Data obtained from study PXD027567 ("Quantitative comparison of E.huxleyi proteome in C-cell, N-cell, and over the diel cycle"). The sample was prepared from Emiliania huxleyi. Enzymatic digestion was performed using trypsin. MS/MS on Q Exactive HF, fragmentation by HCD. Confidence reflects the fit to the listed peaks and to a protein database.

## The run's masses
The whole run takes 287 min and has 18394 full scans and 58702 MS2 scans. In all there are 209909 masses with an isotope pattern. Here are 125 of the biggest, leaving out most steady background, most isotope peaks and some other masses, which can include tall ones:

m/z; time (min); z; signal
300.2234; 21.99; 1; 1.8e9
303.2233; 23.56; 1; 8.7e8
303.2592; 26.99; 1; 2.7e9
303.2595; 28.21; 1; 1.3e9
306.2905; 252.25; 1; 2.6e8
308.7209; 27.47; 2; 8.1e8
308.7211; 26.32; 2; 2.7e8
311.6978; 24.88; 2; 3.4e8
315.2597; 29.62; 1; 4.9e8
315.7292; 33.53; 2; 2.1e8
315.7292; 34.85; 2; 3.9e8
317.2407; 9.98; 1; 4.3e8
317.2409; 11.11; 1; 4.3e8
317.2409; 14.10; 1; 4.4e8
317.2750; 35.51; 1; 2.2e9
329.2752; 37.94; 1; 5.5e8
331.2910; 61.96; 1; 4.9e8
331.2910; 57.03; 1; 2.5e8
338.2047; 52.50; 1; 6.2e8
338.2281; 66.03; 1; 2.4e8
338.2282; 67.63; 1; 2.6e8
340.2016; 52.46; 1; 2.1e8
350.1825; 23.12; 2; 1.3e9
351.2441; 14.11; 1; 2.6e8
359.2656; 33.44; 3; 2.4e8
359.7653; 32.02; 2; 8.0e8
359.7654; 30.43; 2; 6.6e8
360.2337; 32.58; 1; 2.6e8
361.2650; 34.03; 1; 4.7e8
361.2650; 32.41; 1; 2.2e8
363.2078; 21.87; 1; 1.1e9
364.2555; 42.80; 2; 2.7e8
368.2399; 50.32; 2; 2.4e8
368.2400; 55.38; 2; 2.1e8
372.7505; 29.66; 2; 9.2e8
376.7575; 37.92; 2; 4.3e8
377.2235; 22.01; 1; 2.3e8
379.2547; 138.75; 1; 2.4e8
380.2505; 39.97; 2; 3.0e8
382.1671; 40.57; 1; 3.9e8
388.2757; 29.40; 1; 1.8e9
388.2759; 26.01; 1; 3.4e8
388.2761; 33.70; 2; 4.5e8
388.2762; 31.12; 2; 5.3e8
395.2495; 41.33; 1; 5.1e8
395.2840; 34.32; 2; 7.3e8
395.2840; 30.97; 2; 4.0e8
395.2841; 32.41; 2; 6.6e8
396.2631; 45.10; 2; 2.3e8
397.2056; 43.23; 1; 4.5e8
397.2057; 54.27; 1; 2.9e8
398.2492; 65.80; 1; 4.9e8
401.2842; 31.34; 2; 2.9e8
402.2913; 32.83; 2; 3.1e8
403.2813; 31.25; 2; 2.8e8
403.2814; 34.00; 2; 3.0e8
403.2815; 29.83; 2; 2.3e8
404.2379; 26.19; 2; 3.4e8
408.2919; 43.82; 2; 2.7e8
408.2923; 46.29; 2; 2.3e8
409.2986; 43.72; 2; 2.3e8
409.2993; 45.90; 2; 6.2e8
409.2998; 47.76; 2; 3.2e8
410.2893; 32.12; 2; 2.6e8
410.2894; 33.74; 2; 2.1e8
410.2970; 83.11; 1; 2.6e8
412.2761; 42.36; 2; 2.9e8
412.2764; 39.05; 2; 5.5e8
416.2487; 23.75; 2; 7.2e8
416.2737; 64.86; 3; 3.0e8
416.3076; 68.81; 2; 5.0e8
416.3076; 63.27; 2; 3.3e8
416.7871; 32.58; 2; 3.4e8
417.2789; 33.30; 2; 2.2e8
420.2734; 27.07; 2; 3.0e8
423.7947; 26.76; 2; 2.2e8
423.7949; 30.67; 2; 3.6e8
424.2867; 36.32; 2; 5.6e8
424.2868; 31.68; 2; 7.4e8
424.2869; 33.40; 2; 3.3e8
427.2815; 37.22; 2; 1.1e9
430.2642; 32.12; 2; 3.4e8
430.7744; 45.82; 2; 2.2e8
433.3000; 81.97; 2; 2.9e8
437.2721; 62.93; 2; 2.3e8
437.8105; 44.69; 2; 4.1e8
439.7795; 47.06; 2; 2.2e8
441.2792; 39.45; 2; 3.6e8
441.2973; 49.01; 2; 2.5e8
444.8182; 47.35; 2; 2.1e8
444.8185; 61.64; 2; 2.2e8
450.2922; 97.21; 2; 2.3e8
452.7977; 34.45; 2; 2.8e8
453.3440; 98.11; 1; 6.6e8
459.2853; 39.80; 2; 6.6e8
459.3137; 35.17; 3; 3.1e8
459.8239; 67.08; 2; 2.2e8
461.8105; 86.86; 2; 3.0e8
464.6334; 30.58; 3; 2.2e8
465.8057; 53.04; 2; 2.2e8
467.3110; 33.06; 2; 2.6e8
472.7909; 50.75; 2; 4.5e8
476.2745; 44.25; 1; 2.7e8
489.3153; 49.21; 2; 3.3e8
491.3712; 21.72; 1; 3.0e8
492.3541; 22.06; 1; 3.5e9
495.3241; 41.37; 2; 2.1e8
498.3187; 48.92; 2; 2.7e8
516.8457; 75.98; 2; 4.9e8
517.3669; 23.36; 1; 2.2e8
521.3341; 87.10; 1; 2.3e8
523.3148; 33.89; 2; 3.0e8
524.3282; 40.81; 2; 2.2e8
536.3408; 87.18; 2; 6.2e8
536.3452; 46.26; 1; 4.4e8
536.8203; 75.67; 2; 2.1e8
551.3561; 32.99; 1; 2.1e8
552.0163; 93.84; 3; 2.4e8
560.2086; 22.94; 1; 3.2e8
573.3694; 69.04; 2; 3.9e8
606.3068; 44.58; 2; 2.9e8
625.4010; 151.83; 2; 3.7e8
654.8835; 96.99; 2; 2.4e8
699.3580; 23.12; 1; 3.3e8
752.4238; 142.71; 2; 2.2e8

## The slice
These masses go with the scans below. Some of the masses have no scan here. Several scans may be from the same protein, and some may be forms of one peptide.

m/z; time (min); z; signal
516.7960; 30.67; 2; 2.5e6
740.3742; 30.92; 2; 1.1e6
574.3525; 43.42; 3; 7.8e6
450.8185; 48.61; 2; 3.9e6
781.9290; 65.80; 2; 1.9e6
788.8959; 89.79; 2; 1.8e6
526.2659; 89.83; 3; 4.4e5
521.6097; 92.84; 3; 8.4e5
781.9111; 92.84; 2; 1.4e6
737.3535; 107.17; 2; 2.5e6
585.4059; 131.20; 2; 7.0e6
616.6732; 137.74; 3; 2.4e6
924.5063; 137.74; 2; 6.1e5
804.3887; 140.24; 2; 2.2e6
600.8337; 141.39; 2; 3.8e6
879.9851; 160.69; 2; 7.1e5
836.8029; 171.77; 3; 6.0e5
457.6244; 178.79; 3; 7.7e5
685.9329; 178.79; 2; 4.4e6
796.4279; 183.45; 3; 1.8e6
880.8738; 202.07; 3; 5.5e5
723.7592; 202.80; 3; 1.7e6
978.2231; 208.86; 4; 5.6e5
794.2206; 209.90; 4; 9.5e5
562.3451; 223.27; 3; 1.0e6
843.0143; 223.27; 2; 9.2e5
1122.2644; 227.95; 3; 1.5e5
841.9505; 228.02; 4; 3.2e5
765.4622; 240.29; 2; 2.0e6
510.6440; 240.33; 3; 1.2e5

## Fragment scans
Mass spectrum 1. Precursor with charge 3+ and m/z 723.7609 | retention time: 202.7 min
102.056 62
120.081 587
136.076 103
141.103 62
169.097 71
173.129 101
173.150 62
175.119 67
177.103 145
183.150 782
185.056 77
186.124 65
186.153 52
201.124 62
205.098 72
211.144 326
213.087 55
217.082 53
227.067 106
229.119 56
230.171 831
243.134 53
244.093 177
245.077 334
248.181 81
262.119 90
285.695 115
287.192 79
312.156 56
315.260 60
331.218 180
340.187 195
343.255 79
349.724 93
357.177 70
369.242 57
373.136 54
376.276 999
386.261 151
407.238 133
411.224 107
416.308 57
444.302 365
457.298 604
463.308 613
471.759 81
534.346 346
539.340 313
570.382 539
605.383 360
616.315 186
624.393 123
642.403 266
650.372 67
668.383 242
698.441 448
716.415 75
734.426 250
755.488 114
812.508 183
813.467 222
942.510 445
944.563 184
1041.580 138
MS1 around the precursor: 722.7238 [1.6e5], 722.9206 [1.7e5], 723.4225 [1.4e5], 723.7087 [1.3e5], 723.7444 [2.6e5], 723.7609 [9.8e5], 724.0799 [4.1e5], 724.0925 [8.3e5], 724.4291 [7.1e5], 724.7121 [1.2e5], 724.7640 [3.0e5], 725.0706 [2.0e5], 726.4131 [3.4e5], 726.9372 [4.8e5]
Peaks accounted for:
102.056 imm E
141.103 int AP-CO
169.097 int AP
183.150 int PI-CO
201.124 int EV-CO
211.144 int PI
217.082 int DE-CO
227.067 int DE-H2O
229.119 int EV
230.171 whole tag
243.134 int IE
244.093 int QD
245.077 int DE
287.192 b1
340.187 int PIE
357.177 int LQD
373.136 int QDE
376.276 y1
386.261 b2
411.224 int APIE
457.298 b3
463.308 y2
534.346 y3
570.382 b4
605.383 y4
698.441 b5
716.415 y5-H2O
734.426 y5
813.467 b6
942.510 b7
944.563 y7
1041.580 b8
Peptide call: (+229.16)-GVALQDEVLAPIEAASK(+229.16)
P(correct): 0.99
Alternatives: -
Source protein: Tudor domain-containing protein (EMIHUDRAFT_452958, R1BI48)

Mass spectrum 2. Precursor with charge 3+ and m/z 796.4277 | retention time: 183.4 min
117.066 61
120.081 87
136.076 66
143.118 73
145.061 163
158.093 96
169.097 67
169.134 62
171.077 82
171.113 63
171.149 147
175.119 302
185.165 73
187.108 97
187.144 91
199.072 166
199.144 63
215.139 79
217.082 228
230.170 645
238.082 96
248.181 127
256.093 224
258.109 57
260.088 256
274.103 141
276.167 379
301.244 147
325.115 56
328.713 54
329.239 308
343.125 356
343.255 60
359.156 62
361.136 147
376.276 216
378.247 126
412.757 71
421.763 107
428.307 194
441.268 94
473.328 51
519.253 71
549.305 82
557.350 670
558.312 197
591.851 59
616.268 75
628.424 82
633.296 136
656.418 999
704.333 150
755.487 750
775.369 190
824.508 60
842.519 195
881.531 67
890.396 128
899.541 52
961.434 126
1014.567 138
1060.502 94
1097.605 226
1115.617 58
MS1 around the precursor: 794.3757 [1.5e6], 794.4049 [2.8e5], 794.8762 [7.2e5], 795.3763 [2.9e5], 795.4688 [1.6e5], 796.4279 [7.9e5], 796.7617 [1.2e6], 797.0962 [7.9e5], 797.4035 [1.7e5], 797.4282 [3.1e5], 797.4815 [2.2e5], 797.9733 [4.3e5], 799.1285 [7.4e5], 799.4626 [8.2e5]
Peaks accounted for:
117.066 int SG-CO
143.118 int VA-CO
145.061 int SG
158.093 y1-NH3
169.097 int VS-H2O
171.113 int VA
171.149 int VV-CO
175.119 y1
187.108 int VS
187.144 int TL-CO
199.072 int DT-H2O
199.144 int VV
215.139 int TL
217.082 int DT
230.170 whole tag
256.093 int GDT-H2O
258.109 int ADA
260.088 int SGD
274.103 int GDT
276.167 y2
301.244 a1
329.239 b1
359.156 int VSGD
361.136 int SGDT
428.307 b2
519.253 y4
557.350 b3
616.268 y5-NH3
628.424 a4
633.296 y5
656.418 b4
704.333 y6
755.487 b5
775.369 y7
824.508 b6-H2O
842.519 b6
881.531 b7-H2O
890.396 y8
899.541 b7
961.434 y9
1014.567 b8
1060.502 y10
1097.605 b9-H2O
1115.617 b9
Peptide call: (+229.16)-VVEVVSGDTLVVADAANNETR
P(correct): 0.99
Alternatives: -
Source protein: Tudor domain-containing protein (EMIHUDRAFT_452958, R1BI48)

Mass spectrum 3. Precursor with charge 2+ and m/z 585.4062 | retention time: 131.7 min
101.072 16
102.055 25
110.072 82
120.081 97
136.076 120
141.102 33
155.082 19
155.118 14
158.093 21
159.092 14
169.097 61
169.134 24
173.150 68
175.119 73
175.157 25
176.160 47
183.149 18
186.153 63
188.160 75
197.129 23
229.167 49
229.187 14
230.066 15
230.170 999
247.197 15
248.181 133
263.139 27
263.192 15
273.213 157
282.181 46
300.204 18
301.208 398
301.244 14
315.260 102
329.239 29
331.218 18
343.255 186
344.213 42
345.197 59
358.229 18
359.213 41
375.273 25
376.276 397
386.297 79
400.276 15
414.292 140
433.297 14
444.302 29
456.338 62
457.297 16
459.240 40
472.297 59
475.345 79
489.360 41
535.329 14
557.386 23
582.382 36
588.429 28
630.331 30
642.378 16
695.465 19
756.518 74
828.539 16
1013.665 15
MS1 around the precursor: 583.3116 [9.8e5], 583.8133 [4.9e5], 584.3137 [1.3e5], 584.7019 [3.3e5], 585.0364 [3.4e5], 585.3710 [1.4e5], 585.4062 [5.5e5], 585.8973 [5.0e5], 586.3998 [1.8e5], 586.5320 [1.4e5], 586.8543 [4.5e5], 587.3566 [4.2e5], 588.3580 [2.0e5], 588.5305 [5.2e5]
Peaks accounted for:
230.170 whole tag
273.213 a1
282.181 int LPA
301.208 b1
376.276 y1
386.297 a2
414.292 b2
475.345 y2
582.382 b4
588.429 y3
695.465 b5
756.518 y5
Peptide call: (+229.16)-ALPAIVK(+229.16)
P(correct): 0.95
Alternatives: -
Source protein: Tudor domain-containing protein (EMIHUDRAFT_452958, R1BI48)

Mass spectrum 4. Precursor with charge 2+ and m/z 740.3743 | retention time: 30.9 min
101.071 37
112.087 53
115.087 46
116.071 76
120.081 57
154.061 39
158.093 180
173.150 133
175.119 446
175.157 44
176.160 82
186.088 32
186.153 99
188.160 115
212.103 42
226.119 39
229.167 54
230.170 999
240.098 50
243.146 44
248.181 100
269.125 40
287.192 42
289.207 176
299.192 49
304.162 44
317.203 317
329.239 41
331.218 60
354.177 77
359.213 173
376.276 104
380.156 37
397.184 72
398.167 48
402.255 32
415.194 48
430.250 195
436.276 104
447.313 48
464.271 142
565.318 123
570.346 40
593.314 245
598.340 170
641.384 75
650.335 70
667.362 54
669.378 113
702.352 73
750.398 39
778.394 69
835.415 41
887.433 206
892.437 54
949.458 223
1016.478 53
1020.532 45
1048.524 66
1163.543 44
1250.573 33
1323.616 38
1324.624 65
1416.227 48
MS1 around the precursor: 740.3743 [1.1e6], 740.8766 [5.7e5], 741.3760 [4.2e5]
Peaks accounted for:
101.071 imm Q
112.087 imm R-NH3
120.081 imm F
158.093 y1-NH3
175.119 y1
186.088 int GQ
230.170 whole tag
289.207 a1
304.162 y2
317.203 b1
415.194 y3-NH3
436.276 a2
464.271 b2
565.318 a3
593.314 b3
650.335 b4
702.352 y7
750.398 a5
778.394 b5
835.415 b6
887.433 y9
892.437 b7
949.458 b8
1016.478 y10
1020.532 a9
1048.524 b9
1163.543 y11
Peptide call: (+229.16)-SFEGQGGGVQER
P(correct): 0.99
Alternatives: -
Source protein: Tudor domain-containing protein (EMIHUDRAFT_452958, R1BI48)

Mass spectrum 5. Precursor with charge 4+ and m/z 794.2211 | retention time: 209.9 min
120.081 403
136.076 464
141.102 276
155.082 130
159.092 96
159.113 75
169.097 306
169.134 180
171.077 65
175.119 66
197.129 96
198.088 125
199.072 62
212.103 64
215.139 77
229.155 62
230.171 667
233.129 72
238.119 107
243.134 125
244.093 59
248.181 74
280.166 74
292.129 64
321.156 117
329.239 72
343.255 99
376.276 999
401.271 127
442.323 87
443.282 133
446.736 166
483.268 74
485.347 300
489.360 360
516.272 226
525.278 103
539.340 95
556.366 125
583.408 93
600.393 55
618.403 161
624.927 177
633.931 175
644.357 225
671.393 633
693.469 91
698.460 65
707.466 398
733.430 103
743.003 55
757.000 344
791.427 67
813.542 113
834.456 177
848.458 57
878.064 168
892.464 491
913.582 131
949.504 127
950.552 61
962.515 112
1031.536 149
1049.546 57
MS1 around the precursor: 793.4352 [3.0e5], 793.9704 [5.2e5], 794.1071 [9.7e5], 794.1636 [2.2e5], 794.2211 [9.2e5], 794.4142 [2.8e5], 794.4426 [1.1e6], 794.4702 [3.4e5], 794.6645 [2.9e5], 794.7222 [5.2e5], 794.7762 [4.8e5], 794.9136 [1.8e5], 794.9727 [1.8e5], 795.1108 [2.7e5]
Peaks accounted for:
120.081 imm F
175.119 y1
212.103 int PGG
230.171 whole tag
343.255 b1
442.323 b2
446.736 y10^2
483.268 y5
485.347 b5^2
583.408 b7^2
624.927 b8-H2O^2
633.931 b8^2
698.460 b9-H2O^2
707.466 b9^2
757.000 b10^2
813.542 b11^2
878.064 b12^2
892.464 y10
913.582 b13^2
Peptide call: (+229.16)-LVIGK(+229.16)PVTFVIEAPASTVPGGPTGGPPR via the M+1 peak
P(correct): 0.90
Alternatives: -
Source protein: Tudor domain-containing protein (EMIHUDRAFT_452958, R1BI48)

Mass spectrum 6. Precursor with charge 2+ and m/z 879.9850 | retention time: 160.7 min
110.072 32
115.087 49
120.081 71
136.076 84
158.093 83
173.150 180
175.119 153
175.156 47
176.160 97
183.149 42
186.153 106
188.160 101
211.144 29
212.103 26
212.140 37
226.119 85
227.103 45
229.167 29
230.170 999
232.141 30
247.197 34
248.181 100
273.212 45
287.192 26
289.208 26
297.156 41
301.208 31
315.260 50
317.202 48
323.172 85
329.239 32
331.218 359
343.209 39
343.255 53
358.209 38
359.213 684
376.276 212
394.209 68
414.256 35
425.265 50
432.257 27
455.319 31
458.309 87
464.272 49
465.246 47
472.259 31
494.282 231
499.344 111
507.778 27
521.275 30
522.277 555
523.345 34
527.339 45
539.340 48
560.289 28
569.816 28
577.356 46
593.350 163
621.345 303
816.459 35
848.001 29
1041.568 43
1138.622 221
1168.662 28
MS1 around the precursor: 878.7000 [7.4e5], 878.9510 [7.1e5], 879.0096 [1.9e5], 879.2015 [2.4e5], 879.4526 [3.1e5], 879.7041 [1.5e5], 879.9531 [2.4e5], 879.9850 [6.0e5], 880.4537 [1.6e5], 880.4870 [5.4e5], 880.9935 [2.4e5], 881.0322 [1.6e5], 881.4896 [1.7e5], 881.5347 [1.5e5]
Peaks accounted for:
136.076 imm Y
158.093 y1-NH3
175.119 y1
226.119 int PQ
230.170 whole tag
232.141 y2
297.156 int PQA
323.172 int PPQ
331.218 a1
359.213 b1
394.209 int PPQA
458.309 y4
465.246 int PPQAA
494.282 a2
522.277 b2
569.816 y11^2
593.350 a3
621.345 b3
816.459 y8
1041.568 y10
1138.622 y11
Peptide call: (+229.16)-EYVPPQAASELLGR
P(correct): 0.99
Alternatives: -
Source protein: Tudor domain-containing protein (EMIHUDRAFT_452958, R1BI48)

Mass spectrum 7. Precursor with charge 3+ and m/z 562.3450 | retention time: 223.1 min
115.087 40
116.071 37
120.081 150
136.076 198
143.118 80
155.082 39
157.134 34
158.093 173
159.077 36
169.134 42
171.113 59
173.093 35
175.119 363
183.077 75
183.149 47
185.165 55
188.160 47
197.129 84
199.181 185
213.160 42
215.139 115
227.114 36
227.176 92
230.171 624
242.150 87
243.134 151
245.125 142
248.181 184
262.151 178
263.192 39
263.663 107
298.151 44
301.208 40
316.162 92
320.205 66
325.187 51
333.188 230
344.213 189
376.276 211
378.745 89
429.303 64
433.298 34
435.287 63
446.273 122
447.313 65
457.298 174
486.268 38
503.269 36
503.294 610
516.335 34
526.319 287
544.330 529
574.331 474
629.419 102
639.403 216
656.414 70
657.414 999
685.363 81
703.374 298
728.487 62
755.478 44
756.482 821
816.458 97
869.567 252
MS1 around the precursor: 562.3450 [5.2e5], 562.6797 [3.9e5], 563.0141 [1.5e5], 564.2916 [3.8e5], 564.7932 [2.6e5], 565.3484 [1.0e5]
Peaks accounted for:
143.118 int GL-CO
158.093 y1-NH3
159.077 int AS
171.113 int GL
175.119 y1
185.165 int LV-CO
199.181 int LL-CO
213.160 int LV
215.139 int LE-CO
227.176 int LL
230.171 whole tag
242.150 int AGL
243.134 int LE
245.125 y2-NH3
262.151 y2
316.162 y3-NH3
333.188 y3
344.213 b1
429.303 a2
446.273 y4
457.298 b2
486.268 y5-NH3
503.294 y5
516.335 a3
526.319 b3-H2O
544.330 b3
574.331 y6
629.419 a4
639.403 b4-H2O
657.414 b4
685.363 y7-H2O
703.374 y7
728.487 a5
756.482 b5
816.458 y8
869.567 b6
Peptide call: (+229.16)-NLSLVLLEAGLASR
P(correct): 0.99
Alternatives: -
Source protein: Tudor domain-containing protein (EMIHUDRAFT_452958, R1BI48)

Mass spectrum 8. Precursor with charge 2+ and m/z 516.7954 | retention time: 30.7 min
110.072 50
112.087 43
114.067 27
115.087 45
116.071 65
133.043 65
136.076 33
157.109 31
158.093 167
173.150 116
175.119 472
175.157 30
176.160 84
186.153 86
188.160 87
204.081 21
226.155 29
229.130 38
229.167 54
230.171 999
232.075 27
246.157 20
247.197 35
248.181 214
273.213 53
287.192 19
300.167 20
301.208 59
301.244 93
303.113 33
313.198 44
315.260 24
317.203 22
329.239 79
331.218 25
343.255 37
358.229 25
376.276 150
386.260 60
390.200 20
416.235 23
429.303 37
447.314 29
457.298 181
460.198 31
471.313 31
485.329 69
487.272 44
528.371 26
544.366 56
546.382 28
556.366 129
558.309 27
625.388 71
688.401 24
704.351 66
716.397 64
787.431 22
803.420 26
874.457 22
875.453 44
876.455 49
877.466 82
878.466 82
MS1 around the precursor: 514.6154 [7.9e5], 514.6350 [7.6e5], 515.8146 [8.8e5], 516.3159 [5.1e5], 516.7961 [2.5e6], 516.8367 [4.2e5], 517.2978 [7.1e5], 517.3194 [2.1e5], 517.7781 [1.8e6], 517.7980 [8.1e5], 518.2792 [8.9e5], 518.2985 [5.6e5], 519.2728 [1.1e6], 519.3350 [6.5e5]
Peaks accounted for:
112.087 imm R-NH3
133.043 imm C(cam)
157.109 y1-H2O
158.093 y1-NH3
175.119 y1
229.130 y2-NH3
230.171 whole tag
246.157 y2
300.167 y3-NH3
301.244 a1
303.113 int C(+57.02)AA
329.239 b1
386.260 b2
429.303 a3
457.298 b3
460.198 y4-NH3
528.371 a4
556.366 b4
688.401 a5
704.351 y7
716.397 b5
787.431 b6
Peptide call: (+229.16)-VGAVC(+57.02)AAR
P(correct): 0.95
Alternatives: -
Source protein: Tudor domain-containing protein (EMIHUDRAFT_452958, R1BI48)

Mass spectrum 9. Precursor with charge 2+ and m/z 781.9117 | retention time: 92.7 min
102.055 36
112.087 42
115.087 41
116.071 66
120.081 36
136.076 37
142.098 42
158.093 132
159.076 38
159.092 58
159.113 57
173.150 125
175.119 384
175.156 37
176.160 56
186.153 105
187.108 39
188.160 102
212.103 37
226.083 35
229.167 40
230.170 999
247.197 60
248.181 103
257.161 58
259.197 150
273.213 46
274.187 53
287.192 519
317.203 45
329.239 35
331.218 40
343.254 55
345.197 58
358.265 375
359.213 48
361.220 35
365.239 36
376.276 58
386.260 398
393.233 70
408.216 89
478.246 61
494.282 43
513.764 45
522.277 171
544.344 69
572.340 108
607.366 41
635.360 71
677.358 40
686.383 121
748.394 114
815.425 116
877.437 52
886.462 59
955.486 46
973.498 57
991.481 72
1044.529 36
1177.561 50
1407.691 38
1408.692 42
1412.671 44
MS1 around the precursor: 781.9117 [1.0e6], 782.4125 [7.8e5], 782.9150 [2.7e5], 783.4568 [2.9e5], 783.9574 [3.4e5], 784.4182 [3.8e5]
Peaks accounted for:
102.055 imm E
112.087 imm R-NH3
158.093 y1-NH3
159.076 int AS
159.092 imm W
159.113 int SV-CO
175.119 y1
187.108 int SV
230.170 whole tag
257.161 y2-NH3
259.197 a1
274.187 y2
287.192 b1
358.265 a2
361.220 y3
386.260 b2
544.344 a3
572.340 b3
677.358 y7
686.383 b4
748.394 y8
815.425 b5
877.437 y9
886.462 b6
955.486 b7-H2O
973.498 b7
991.481 y10
1044.529 b8
1177.561 y11
Peptide call: (+229.16)-GVWNEASAASSVR
P(correct): 0.99
Alternatives: -
Source protein: Tudor domain-containing protein (EMIHUDRAFT_452958, R1BI48)

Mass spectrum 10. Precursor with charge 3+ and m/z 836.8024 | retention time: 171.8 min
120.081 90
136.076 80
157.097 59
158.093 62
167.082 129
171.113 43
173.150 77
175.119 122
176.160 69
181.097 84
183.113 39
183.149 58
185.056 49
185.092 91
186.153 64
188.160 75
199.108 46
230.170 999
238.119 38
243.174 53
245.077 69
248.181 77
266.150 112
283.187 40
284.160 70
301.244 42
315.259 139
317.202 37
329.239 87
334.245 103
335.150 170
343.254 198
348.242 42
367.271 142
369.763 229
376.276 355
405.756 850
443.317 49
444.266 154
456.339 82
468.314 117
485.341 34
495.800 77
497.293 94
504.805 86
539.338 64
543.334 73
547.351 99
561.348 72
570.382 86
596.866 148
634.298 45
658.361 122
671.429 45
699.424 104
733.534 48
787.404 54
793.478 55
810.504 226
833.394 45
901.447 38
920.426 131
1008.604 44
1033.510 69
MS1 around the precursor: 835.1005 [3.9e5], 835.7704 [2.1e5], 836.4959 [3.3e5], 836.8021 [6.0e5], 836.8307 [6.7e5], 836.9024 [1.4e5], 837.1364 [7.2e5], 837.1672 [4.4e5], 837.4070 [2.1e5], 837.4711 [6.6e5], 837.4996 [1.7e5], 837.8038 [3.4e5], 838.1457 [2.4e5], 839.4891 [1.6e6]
Peaks accounted for:
158.093 y1-NH3
175.119 y1
230.170 whole tag
243.174 b2^2
266.150 int PSV-H2O
283.187 b3-NH3^2
284.160 int PSV
301.244 a1
329.239 b1
335.150 y2
348.242 b4^2
405.756 b5^2
468.314 b2-NH3
485.341 b2
495.800 b7-H2O^2
504.805 b7^2
561.348 b8^2
596.866 b9^2
634.298 y5
793.478 b5-NH3
810.504 b5
833.394 y7
920.426 y8
1008.604 b7
1033.510 y9
Peptide call: (+229.16)-VRPLDPTLAPSVLSAQAVEC(+57.02)R
P(correct): 0.99
Alternatives: -
Source protein: Tudor domain-containing protein (EMIHUDRAFT_452958, R1BI48)

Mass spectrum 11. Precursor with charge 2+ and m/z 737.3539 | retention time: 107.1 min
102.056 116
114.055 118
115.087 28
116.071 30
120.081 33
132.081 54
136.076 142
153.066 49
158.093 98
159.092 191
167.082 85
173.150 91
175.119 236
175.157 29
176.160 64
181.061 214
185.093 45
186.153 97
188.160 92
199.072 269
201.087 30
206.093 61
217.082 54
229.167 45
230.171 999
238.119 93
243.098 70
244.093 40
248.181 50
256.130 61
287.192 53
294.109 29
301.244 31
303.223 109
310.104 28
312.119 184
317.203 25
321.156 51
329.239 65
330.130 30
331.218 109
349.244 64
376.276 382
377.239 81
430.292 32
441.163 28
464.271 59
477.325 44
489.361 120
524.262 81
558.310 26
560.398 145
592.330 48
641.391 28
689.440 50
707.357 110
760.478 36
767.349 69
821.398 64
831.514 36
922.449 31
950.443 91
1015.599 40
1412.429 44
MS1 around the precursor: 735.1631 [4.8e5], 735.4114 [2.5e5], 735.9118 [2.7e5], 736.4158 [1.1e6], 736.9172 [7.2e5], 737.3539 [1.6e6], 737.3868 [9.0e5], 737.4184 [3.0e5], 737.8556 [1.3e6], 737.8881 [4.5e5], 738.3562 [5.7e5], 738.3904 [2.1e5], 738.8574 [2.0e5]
Peaks accounted for:
102.056 imm E
120.081 imm F
136.076 imm Y
158.093 y1-NH3
159.092 imm W
175.119 y1
230.171 whole tag
321.156 y2-NH3
349.244 a1
377.239 b1
464.271 b2
524.262 y3
592.330 b3
707.357 b4
767.349 y5
821.398 b5
922.449 a6
950.443 b6
Peptide call: (+229.16)-FSQDNEWYR
P(correct): 0.99
Alternatives: -
Source protein: Tudor domain-containing protein (EMIHUDRAFT_452958, R1BI48)

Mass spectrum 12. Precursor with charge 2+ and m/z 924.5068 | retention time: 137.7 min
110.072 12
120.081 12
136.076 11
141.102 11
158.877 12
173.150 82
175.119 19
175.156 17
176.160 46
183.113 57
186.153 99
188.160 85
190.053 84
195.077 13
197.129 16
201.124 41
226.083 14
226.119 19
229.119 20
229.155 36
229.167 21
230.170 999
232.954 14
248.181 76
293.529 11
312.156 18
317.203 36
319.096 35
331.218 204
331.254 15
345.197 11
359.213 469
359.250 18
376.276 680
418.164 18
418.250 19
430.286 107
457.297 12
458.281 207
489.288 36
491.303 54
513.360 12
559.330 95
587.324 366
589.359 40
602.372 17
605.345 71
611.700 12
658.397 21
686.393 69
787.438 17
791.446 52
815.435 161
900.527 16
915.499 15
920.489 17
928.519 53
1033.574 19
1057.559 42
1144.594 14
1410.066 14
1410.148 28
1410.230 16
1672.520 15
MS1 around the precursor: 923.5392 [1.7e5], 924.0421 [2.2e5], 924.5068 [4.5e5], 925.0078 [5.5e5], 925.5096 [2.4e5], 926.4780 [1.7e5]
Peaks accounted for:
201.124 int VE-CO
229.119 int VE
230.170 whole tag
331.218 a1
359.213 b1
359.250 y1-NH3
376.276 y1
430.286 a2
458.281 b2
491.303 y2
559.330 a3
587.324 b3
605.345 y3
658.397 a4
686.393 b4
787.438 a5
791.446 y5
815.435 b5
900.527 a6
915.499 precursor-H2O^2
920.489 y6
928.519 b6
1033.574 y7
1057.559 b7
1144.594 b8
Peptide call: (+229.16)-EVEVEIESVNDK(+229.16)
P(correct): 0.99
Alternatives: -
Source protein: Tudor domain-containing protein (EMIHUDRAFT_452958, R1BI48)

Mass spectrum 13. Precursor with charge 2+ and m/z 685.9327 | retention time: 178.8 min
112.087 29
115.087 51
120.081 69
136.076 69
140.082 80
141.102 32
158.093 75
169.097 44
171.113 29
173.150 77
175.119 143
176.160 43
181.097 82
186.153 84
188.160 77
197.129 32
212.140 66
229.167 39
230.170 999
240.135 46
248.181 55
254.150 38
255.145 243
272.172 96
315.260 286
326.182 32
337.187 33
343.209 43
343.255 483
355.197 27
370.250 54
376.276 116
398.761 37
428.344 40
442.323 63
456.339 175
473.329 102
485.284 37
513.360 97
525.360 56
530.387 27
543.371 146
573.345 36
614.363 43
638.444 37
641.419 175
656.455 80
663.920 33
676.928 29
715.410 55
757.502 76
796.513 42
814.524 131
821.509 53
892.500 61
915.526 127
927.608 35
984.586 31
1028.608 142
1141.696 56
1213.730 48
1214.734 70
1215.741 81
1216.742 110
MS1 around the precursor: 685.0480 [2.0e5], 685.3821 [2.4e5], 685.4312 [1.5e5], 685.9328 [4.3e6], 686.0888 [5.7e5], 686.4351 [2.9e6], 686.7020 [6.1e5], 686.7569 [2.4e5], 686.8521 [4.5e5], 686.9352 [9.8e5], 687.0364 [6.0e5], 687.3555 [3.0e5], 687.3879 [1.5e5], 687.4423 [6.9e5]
Peaks accounted for:
112.087 imm R-NH3
141.102 int AP-CO
158.093 y1-NH3
169.097 int AP
171.113 int GI
175.119 y1
230.170 whole tag
255.145 y2-NH3
272.172 y2
315.260 a1
326.182 y3-NH3
343.209 y3
343.255 b1
428.344 a2
456.339 b2
525.360 b3-H2O
543.371 b3
614.363 y6
638.444 b4-H2O
656.455 b4
676.928 precursor-H2O^2
715.410 y7
757.502 b5
796.513 b6-H2O
814.524 b6
915.526 y9
927.608 b7
1028.608 y10
Peptide call: (+229.16)-LISLTGITAPR
P(correct): 0.99
Alternatives: -
Source protein: Tudor domain-containing protein (EMIHUDRAFT_452958, R1BI48)

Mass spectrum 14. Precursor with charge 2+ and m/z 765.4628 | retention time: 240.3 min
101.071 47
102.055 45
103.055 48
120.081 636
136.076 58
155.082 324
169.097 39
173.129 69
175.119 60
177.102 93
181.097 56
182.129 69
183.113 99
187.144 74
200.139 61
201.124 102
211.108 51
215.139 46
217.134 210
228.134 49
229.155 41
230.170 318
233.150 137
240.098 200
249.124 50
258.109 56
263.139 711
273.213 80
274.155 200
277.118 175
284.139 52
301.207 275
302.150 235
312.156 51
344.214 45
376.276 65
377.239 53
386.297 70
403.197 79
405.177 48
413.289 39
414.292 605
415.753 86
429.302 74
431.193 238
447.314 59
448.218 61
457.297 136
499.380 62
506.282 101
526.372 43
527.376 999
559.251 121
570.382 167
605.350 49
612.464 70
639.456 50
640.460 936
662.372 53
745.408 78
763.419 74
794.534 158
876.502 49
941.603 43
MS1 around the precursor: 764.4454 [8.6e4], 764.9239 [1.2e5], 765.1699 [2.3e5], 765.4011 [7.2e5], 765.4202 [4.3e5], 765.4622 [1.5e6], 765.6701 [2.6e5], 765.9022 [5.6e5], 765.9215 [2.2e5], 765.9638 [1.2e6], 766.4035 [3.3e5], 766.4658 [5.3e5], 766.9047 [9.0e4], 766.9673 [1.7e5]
Peaks accounted for:
101.071 imm Q
102.055 imm E
120.081 imm F
155.082 int PG
173.129 int VT-CO
183.113 int VT-H2O
200.139 int QV-CO
201.124 int VT
215.139 y2-H2O
228.134 int QV
230.170 whole tag
233.150 y2
240.098 int EQ-H2O
249.124 int FE-CO
258.109 int EQ
273.213 a1
277.118 int FE
301.207 b1
302.150 int PGF
386.297 a2
405.177 int FEQ
414.292 b2
431.193 int PGFE
499.380 a3
527.376 b3
559.251 int PGFEQ
612.464 a4
640.460 b4
794.534 b6
941.603 b7
Peptide call: (+229.16)-ALLLPGFEQVTL
P(correct): 0.99
Alternatives: -
Source protein: Tudor domain-containing protein (EMIHUDRAFT_452958, R1BI48)

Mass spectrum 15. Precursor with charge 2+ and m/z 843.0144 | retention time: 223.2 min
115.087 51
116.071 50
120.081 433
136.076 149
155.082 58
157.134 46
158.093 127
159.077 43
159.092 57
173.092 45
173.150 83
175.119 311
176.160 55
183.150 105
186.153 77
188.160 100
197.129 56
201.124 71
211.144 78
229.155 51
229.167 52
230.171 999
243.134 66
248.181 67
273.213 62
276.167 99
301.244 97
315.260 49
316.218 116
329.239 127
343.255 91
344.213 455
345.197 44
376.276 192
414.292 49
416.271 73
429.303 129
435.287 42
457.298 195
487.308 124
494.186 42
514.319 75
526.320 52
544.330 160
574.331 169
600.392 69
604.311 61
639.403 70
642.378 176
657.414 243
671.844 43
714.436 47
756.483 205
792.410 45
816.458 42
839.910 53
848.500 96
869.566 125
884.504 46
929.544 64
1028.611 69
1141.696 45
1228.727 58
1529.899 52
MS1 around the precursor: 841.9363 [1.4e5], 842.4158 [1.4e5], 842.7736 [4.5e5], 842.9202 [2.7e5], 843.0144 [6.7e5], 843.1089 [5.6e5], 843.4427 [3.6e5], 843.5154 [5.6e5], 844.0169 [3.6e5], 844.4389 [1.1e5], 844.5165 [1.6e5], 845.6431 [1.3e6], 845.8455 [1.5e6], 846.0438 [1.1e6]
The same neutral mass as scan 7, at another charge and at about the same time. Recurring here: scan 7's b2, b3, b4, b5, b6, y1, y6 and y8.
Peaks accounted for:
158.093 y1-NH3
175.119 y1
230.171 whole tag
316.218 a1
344.213 b1
429.303 a2
457.298 b2
526.320 b3-H2O
544.330 b3
574.331 y6
639.403 b4-H2O
657.414 b4
756.483 b5
816.458 y8
869.566 b6
929.544 y9
1028.611 y10
1141.696 y11
1228.727 y12
Peptide call: (+229.16)-NLSLVLLEAGLASR
P(correct): 0.99
Alternatives: -
Source protein: Tudor domain-containing protein (EMIHUDRAFT_452958, R1BI48)

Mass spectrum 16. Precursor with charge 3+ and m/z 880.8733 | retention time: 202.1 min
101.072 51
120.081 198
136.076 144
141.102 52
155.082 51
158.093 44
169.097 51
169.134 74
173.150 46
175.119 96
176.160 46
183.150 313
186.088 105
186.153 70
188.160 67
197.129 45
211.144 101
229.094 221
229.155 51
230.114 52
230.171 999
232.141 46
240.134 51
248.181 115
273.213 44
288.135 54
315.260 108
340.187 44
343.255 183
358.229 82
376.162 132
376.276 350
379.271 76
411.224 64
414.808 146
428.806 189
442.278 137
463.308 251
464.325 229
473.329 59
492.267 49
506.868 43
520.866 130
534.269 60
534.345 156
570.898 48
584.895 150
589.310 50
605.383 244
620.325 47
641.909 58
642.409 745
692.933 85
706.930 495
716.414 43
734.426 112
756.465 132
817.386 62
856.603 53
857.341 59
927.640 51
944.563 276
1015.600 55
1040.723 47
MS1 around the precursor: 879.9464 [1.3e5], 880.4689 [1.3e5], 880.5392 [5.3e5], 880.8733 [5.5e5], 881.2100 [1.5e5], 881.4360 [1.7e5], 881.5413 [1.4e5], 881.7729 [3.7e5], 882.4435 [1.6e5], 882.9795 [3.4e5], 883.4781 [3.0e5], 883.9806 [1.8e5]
Peaks accounted for:
101.072 imm Q
141.102 int AP-CO
169.097 int AP
183.150 int PI-CO
211.144 int PI
230.114 int AAS
230.171 whole tag
315.260 a1
340.187 int PIE
343.255 b1
376.276 y1
379.271 b3^2
411.224 int APIE
428.806 b4^2
463.308 y2
464.325 b5^2
520.866 b6^2
534.345 y3
584.895 b7^2
605.383 y4
642.409 b8^2
706.930 b9^2
716.414 y5-H2O
734.426 y5
756.465 b10^2
856.603 b4
927.640 b5
944.563 y7
1015.600 y8
1040.723 b6
Peptide call: (+229.16)-LK(+229.16)GVALQDEVLAPIEAASK(+229.16) via the M+1 peak
P(correct): 0.99
Alternatives: -
Source protein: Tudor domain-containing protein (EMIHUDRAFT_452958, R1BI48)

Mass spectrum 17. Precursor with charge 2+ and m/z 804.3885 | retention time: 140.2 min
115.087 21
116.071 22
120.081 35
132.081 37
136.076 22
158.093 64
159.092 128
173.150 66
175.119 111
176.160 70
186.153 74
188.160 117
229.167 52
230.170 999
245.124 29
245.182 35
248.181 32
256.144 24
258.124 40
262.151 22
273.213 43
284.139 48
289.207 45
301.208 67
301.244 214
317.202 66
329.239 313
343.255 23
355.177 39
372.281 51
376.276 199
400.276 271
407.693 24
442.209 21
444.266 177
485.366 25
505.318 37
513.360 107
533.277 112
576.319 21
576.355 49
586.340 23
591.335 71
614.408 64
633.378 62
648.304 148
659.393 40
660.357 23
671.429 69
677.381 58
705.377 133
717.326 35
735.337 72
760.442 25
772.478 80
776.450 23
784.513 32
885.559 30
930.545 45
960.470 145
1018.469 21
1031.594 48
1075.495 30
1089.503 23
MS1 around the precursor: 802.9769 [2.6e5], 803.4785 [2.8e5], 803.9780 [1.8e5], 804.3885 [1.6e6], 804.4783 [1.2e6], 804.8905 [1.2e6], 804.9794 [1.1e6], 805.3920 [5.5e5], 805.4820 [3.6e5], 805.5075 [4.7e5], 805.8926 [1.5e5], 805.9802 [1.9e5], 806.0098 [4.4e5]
Peaks accounted for:
158.093 y1-NH3
159.092 imm W
175.119 y1
230.170 whole tag
245.124 y2-NH3
262.151 y2
289.207 a1
317.202 b1
355.177 int PWA
442.209 int SPWA
533.277 b3
648.304 b4
717.326 b5-H2O
735.337 b5
960.470 y8
1018.469 b7
1075.495 y9
1089.503 b8
Peptide call: (+229.16)-STDDSPWAWASR
P(correct): 0.99
Alternatives: -
Source protein: Tudor domain-containing protein (EMIHUDRAFT_452958, R1BI48)

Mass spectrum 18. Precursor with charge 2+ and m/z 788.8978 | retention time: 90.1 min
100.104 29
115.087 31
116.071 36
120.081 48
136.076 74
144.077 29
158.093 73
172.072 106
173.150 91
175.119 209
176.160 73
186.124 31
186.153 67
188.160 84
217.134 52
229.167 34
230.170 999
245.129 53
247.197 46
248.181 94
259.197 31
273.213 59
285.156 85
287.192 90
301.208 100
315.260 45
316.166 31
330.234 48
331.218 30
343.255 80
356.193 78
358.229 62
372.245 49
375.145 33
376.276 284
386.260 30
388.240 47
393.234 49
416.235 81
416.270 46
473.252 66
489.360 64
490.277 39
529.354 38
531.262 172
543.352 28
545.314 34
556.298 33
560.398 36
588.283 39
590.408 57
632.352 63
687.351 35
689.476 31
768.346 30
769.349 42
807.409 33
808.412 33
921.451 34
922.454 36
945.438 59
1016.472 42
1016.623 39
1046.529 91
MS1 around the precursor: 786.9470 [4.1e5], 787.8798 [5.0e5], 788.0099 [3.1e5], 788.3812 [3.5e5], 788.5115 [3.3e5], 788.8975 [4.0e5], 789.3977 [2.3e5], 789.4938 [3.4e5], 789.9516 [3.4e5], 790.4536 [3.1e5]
Peaks accounted for:
120.081 imm F
158.093 y1-NH3
175.119 y1
230.170 whole tag
259.197 a1
287.192 b1
316.166 int APF
388.240 a2
416.235 b2
473.252 y4-NH3
490.277 y4
531.262 b3
588.283 b4
632.352 y6
687.351 b5
945.438 b7
1016.472 b8
1046.529 y10
Peptide call: (+229.16)-GEDGVEEAAPFAR
P(correct): 0.99
Alternatives: -
Source protein: Tudor domain-containing protein (EMIHUDRAFT_452958, R1BI48)

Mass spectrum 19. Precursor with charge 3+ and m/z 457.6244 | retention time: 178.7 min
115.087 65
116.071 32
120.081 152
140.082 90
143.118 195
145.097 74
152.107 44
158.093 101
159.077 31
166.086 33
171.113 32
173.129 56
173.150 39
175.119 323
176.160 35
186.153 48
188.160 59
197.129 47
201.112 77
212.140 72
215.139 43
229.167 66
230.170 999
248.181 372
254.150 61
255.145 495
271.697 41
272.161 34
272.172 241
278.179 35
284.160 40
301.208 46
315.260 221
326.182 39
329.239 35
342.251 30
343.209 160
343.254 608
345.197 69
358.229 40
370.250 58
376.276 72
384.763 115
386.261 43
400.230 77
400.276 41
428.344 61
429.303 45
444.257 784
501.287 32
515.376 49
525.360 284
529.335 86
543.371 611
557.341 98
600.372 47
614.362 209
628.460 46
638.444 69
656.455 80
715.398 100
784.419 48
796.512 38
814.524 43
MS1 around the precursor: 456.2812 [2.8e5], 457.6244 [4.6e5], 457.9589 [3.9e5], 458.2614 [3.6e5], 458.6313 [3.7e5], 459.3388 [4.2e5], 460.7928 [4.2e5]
The same neutral mass as scan 13, at another charge and at about the same time. The peaks in common include that scan's b1, b3, b4, b6, y1, y2, y3 and y6.
Peaks accounted for:
143.118 int GI-CO
158.093 y1-NH3
159.077 int TG
171.113 int GI
175.119 y1
197.129 int LT-H2O
215.139 int LT
230.170 whole tag
254.150 int LTG-H2O
255.145 y2-NH3
272.161 int LTG
272.172 y2
315.260 a1
326.182 y3-NH3
343.209 y3
343.254 b1
428.344 a2
444.257 y4
515.376 a3
525.360 b3-H2O
543.371 b3
557.341 y5
614.362 y6
628.460 a4
638.444 b4-H2O
656.455 b4
796.512 b6-H2O
814.524 b6
Peptide call: (+229.16)-LISLTGITAPR
P(correct): 0.99
Alternatives: -
Source protein: Tudor domain-containing protein (EMIHUDRAFT_452958, R1BI48)

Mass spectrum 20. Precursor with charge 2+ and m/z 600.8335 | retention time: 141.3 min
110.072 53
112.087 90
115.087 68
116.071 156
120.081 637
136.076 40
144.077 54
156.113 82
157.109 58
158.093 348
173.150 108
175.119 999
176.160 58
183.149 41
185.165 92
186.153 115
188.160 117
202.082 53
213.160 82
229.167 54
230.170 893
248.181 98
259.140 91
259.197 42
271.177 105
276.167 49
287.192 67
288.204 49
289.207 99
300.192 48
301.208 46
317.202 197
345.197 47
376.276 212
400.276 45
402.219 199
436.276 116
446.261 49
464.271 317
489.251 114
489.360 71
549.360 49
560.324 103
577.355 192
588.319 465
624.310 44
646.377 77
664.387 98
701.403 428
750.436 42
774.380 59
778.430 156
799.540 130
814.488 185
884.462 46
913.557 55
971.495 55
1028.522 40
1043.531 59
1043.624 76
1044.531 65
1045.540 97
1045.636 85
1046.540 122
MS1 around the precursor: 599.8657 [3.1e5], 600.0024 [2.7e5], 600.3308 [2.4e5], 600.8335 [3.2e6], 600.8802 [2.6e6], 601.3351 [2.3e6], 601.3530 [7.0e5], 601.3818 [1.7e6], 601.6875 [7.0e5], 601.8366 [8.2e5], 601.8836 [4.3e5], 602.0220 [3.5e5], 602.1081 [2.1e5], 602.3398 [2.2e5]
Peaks accounted for:
112.087 imm R-NH3
120.081 imm F
157.109 y1-H2O
158.093 y1-NH3
175.119 y1
230.170 whole tag
259.140 y2-NH3
276.167 y2
289.207 a1
317.202 b1
436.276 a2
446.261 b2-H2O
464.271 b2
549.360 a3
577.355 b3
624.310 y5
646.377 b4-H2O
664.387 b4
750.436 a5
778.430 b5
884.462 y7
Peptide call: (+229.16)-SFLSNFTR
P(correct): 0.99
Alternatives: -
Source protein: Tudor domain-containing protein (EMIHUDRAFT_452958, R1BI48)
Probably mixed in: (+229.16)-GDSVIIVLR (2+), giving y2 288.204, b2 402.219, b3 489.251, b4 588.319, b5 701.403, y7 799.540, b6 814.488, b7 913.557

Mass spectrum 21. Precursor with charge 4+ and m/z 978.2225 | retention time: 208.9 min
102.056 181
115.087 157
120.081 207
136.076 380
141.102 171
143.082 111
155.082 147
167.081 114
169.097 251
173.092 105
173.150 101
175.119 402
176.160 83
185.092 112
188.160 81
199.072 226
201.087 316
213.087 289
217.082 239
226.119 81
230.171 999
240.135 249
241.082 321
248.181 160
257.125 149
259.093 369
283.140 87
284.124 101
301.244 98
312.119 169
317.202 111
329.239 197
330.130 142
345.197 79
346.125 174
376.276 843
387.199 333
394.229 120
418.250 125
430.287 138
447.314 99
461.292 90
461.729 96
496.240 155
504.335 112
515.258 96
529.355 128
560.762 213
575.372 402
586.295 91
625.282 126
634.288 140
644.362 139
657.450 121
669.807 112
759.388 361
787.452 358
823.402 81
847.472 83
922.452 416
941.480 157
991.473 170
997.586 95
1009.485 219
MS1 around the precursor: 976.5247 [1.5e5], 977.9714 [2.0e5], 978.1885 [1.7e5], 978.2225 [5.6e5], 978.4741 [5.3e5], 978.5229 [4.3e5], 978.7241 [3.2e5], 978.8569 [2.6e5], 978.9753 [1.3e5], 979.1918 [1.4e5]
Peaks accounted for:
102.056 imm E
136.076 imm Y
230.171 whole tag
257.125 int AAN
284.124 int PDA
301.244 a1
312.119 int EEA-H2O
329.239 b1
330.130 int EEA
346.125 int SEE
376.276 y1
394.229 y5^2
504.335 y2
575.372 y3
644.362 b3
759.388 b4
787.452 y5
922.452 b5
991.473 b6-H2O
997.586 y7
1009.485 b6
Peptide call: (+229.16)-VWEDYSEEAAAEEAAANAAAAASEM(+15.99)EPIPDAQK(+229.16)
P(correct): 0.90
Alternatives: -
Source protein: Tudor domain-containing protein (EMIHUDRAFT_452958, R1BI48)

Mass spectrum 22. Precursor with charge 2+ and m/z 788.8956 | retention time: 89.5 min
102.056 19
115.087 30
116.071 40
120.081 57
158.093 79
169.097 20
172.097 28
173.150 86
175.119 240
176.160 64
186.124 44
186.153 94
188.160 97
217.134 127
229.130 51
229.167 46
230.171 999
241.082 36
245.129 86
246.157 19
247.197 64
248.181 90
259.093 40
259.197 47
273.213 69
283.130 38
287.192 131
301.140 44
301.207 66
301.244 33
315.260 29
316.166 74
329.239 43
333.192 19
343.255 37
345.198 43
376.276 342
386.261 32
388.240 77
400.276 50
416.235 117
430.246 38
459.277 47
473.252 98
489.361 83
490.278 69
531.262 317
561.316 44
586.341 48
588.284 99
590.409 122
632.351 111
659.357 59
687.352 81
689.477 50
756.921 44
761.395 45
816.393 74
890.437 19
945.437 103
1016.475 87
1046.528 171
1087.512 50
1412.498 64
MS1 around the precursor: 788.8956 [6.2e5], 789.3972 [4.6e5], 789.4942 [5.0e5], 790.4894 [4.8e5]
The same precursor as scan 18. Recurring here: that scan's b4, b5, b7, b8, y1, y4, y6 and y10.
Peaks accounted for:
102.056 imm E
120.081 imm F
158.093 y1-NH3
175.119 y1
229.130 y2-NH3
230.171 whole tag
246.157 y2
259.197 a1
287.192 b1
316.166 int APF
388.240 a2
416.235 b2
473.252 y4-NH3
490.278 y4
531.262 b3
561.316 y5
588.284 b4
632.351 y6
659.357 a5
687.352 b5
761.395 y7
816.393 b6
890.437 y8
945.437 b7
1016.475 b8
1046.528 y10
1087.512 b9
Peptide call: (+229.16)-GEDGVEEAAPFAR
P(correct): 0.99
Alternatives: -
Source protein: Tudor domain-containing protein (EMIHUDRAFT_452958, R1BI48)

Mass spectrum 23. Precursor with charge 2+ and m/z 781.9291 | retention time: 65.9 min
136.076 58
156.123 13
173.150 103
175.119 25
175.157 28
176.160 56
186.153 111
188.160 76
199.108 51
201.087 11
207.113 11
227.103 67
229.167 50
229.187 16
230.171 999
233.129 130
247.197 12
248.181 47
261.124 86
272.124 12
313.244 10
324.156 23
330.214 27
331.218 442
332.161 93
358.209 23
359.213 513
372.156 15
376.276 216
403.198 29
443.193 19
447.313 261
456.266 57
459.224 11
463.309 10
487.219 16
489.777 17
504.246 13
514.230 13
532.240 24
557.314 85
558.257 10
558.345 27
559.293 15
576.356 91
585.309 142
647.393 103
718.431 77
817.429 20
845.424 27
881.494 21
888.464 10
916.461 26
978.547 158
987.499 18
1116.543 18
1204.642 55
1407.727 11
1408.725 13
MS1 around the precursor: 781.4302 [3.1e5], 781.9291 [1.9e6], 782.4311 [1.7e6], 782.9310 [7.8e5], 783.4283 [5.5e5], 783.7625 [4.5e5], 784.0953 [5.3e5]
Peaks accounted for:
136.076 imm Y
199.108 int PE-CO
201.087 int AE
227.103 int PE
230.171 whole tag
233.129 int PY-CO
261.124 int PY
272.124 int AAE
324.156 int PEP
331.218 a1
332.161 int PYA
359.213 b1
376.276 y1
403.198 int PYAA
447.313 y2
456.266 b2
487.219 int PEPY
489.777 y7^2
532.240 int PYAAE
557.314 a3
558.257 int PEPYA
558.345 y3-H2O
576.356 y3
585.309 b3
647.393 y4
718.431 y5
817.429 a5
845.424 b5
881.494 y6
888.464 a6
916.461 b6
978.547 y7
987.499 b7
1116.543 b8
1204.642 y9
Peptide call: (+229.16)-EPEPYAAEAK(+229.16)
P(correct): 0.99
Alternatives: -
Source protein: Tudor domain-containing protein (EMIHUDRAFT_452958, R1BI48)

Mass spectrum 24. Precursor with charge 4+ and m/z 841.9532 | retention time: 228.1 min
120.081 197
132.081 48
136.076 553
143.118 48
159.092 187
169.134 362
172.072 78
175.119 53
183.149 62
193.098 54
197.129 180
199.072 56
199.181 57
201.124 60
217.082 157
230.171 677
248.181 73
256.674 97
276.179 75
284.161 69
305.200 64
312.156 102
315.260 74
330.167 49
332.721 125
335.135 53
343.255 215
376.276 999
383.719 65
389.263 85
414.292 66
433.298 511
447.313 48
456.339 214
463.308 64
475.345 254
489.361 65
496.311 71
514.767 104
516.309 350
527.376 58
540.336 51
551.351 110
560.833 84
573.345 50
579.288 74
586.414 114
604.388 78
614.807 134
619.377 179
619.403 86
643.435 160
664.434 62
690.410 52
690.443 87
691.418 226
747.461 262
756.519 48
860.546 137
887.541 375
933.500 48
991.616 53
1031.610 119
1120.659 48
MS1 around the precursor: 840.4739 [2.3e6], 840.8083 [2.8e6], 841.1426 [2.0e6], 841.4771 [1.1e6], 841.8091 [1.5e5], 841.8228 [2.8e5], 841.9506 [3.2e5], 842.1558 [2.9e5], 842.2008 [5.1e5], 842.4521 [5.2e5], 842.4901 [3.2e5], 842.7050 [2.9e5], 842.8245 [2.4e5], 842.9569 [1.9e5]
Peaks accounted for:
159.092 imm W
230.171 whole tag
276.179 b3^2
315.260 a1
332.721 b4^2
343.255 b1
376.276 y1
389.263 b5^2
414.292 b2
433.298 y2
496.311 b7^2
551.351 b3
560.833 b8^2
619.377 y3
664.434 b4
690.410 y4
933.500 y7
991.616 b7
1120.659 b8
Peptide call: (+229.16)-LAHLIVDEPSSEDGEEAALLLGDAAWGK(+229.16)
P(correct): 0.90
Alternatives: -
Source protein: Tudor domain-containing protein (EMIHUDRAFT_452958, R1BI48)

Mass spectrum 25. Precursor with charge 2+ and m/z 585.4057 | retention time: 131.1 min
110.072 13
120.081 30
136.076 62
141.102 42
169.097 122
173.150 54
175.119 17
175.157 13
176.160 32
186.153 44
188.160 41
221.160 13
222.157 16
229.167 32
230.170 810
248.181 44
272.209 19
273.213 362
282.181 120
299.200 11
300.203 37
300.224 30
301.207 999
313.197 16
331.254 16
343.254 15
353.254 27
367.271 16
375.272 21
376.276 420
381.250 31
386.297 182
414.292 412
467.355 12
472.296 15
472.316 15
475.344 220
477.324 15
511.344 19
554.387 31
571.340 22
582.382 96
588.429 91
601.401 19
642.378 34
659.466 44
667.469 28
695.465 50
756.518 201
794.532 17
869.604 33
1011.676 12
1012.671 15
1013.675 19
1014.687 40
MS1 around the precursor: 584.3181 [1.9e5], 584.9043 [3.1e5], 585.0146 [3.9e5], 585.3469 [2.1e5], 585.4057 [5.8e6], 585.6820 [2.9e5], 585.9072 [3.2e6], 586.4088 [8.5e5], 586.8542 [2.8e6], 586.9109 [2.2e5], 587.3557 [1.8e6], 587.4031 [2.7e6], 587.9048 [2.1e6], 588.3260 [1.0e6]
Same precursor as scan 3. Recurring here: that scan's b1, b2, b4, b5, y1, y2, y3 and y5.
Peaks accounted for:
141.102 int PA-CO
169.097 int PA
230.170 whole tag
273.213 a1
282.181 int LPA
301.207 b1
376.276 y1
381.250 int PAIV
386.297 a2
414.292 b2
475.344 y2
511.344 b3
554.387 a4
582.382 b4
588.429 y3
659.466 y4
667.469 a5
695.465 b5
756.518 y5
794.532 b6
869.604 y6
Peptide call: (+229.16)-ALPAIVK(+229.16)
P(correct): 0.98
Alternatives: -
Source protein: Tudor domain-containing protein (EMIHUDRAFT_452958, R1BI48)

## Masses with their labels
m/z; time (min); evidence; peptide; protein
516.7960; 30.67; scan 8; (+229.16)-VGAVC(+57.02)AAR; Tudor domain-containing protein (R1BI48)
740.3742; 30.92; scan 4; (+229.16)-SFEGQGGGVQER; Tudor domain-containing protein (R1BI48)
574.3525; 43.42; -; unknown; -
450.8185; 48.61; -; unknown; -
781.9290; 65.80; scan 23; (+229.16)-EPEPYAAEAK(+229.16); Tudor domain-containing protein (R1BI48)
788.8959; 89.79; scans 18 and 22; (+229.16)-GEDGVEEAAPFAR; Tudor domain-containing protein (R1BI48)
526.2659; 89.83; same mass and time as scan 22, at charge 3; (+229.16)-GEDGVEEAAPFAR; Tudor domain-containing protein (R1BI48)
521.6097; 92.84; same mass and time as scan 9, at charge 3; (+229.16)-GVWNEASAASSVR; Tudor domain-containing protein (R1BI48)
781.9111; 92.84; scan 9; (+229.16)-GVWNEASAASSVR; Tudor domain-containing protein (R1BI48)
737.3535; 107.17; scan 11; (+229.16)-FSQDNEWYR; Tudor domain-containing protein (R1BI48)
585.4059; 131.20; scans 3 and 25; (+229.16)-ALPAIVK(+229.16); Tudor domain-containing protein (R1BI48)
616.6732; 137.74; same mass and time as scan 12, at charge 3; (+229.16)-EVEVEIESVNDK(+229.16); Tudor domain-containing protein (R1BI48)
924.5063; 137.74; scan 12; (+229.16)-EVEVEIESVNDK(+229.16); Tudor domain-containing protein (R1BI48)
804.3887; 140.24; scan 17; (+229.16)-STDDSPWAWASR; Tudor domain-containing protein (R1BI48)
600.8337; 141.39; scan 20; (+229.16)-SFLSNFTR; Tudor domain-containing protein (R1BI48)
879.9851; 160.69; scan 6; (+229.16)-EYVPPQAASELLGR; Tudor domain-containing protein (R1BI48)
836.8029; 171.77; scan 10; (+229.16)-VRPLDPTLAPSVLSAQAVEC(+57.02)R; Tudor domain-containing protein (R1BI48)
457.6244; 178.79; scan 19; (+229.16)-LISLTGITAPR; Tudor domain-containing protein (R1BI48)
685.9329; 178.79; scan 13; (+229.16)-LISLTGITAPR; Tudor domain-containing protein (R1BI48)
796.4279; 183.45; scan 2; (+229.16)-VVEVVSGDTLVVADAANNETR; Tudor domain-containing protein (R1BI48)
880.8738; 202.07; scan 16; (+229.16)-LK(+229.16)GVALQDEVLAPIEAASK(+229.16) via the M+1 peak; Tudor domain-containing protein (R1BI48)
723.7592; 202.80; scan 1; (+229.16)-GVALQDEVLAPIEAASK(+229.16); Tudor domain-containing protein (R1BI48)
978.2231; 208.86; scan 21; (+229.16)-VWEDYSEEAAAEEAAANAAAAASEM(+15.99)EPIPDAQK(+229.16); Tudor domain-containing protein (R1BI48)
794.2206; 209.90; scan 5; (+229.16)-LVIGK(+229.16)PVTFVIEAPASTVPGGPTGGPPR via the M+1 peak; Tudor domain-containing protein (R1BI48)
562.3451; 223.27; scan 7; (+229.16)-NLSLVLLEAGLASR; Tudor domain-containing protein (R1BI48)
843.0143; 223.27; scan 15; (+229.16)-NLSLVLLEAGLASR; Tudor domain-containing protein (R1BI48)
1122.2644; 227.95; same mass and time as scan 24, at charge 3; (+229.16)-LAHLIVDEPSSEDGEEAALLLGDAAWGK(+229.16); Tudor domain-containing protein (R1BI48)
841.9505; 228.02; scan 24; (+229.16)-LAHLIVDEPSSEDGEEAALLLGDAAWGK(+229.16); Tudor domain-containing protein (R1BI48)
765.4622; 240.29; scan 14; (+229.16)-ALLLPGFEQVTL; Tudor domain-containing protein (R1BI48)
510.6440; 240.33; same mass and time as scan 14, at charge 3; (+229.16)-ALLLPGFEQVTL; Tudor domain-containing protein (R1BI48)

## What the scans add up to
- Scans 1, 2, 3, 4, 5, 6, 7, 8, 9, 10, 11, 12, 13, 14, 15, 16, 17, 18, 19, 20, 21, 22, 23, 24 and 25: 21 peptides of Tudor domain-containing protein (EMIHUDRAFT_452958, R1BI48). These scans cover residues 14-20, 44-54, 59-70, 76-103, 127-145, 150-162, 199-210, 223-235, 284-318, 332-341, 362-373, 464-471, 539-550, 570-583, 611-643, 693-709 and 738-786 of its 860 residues.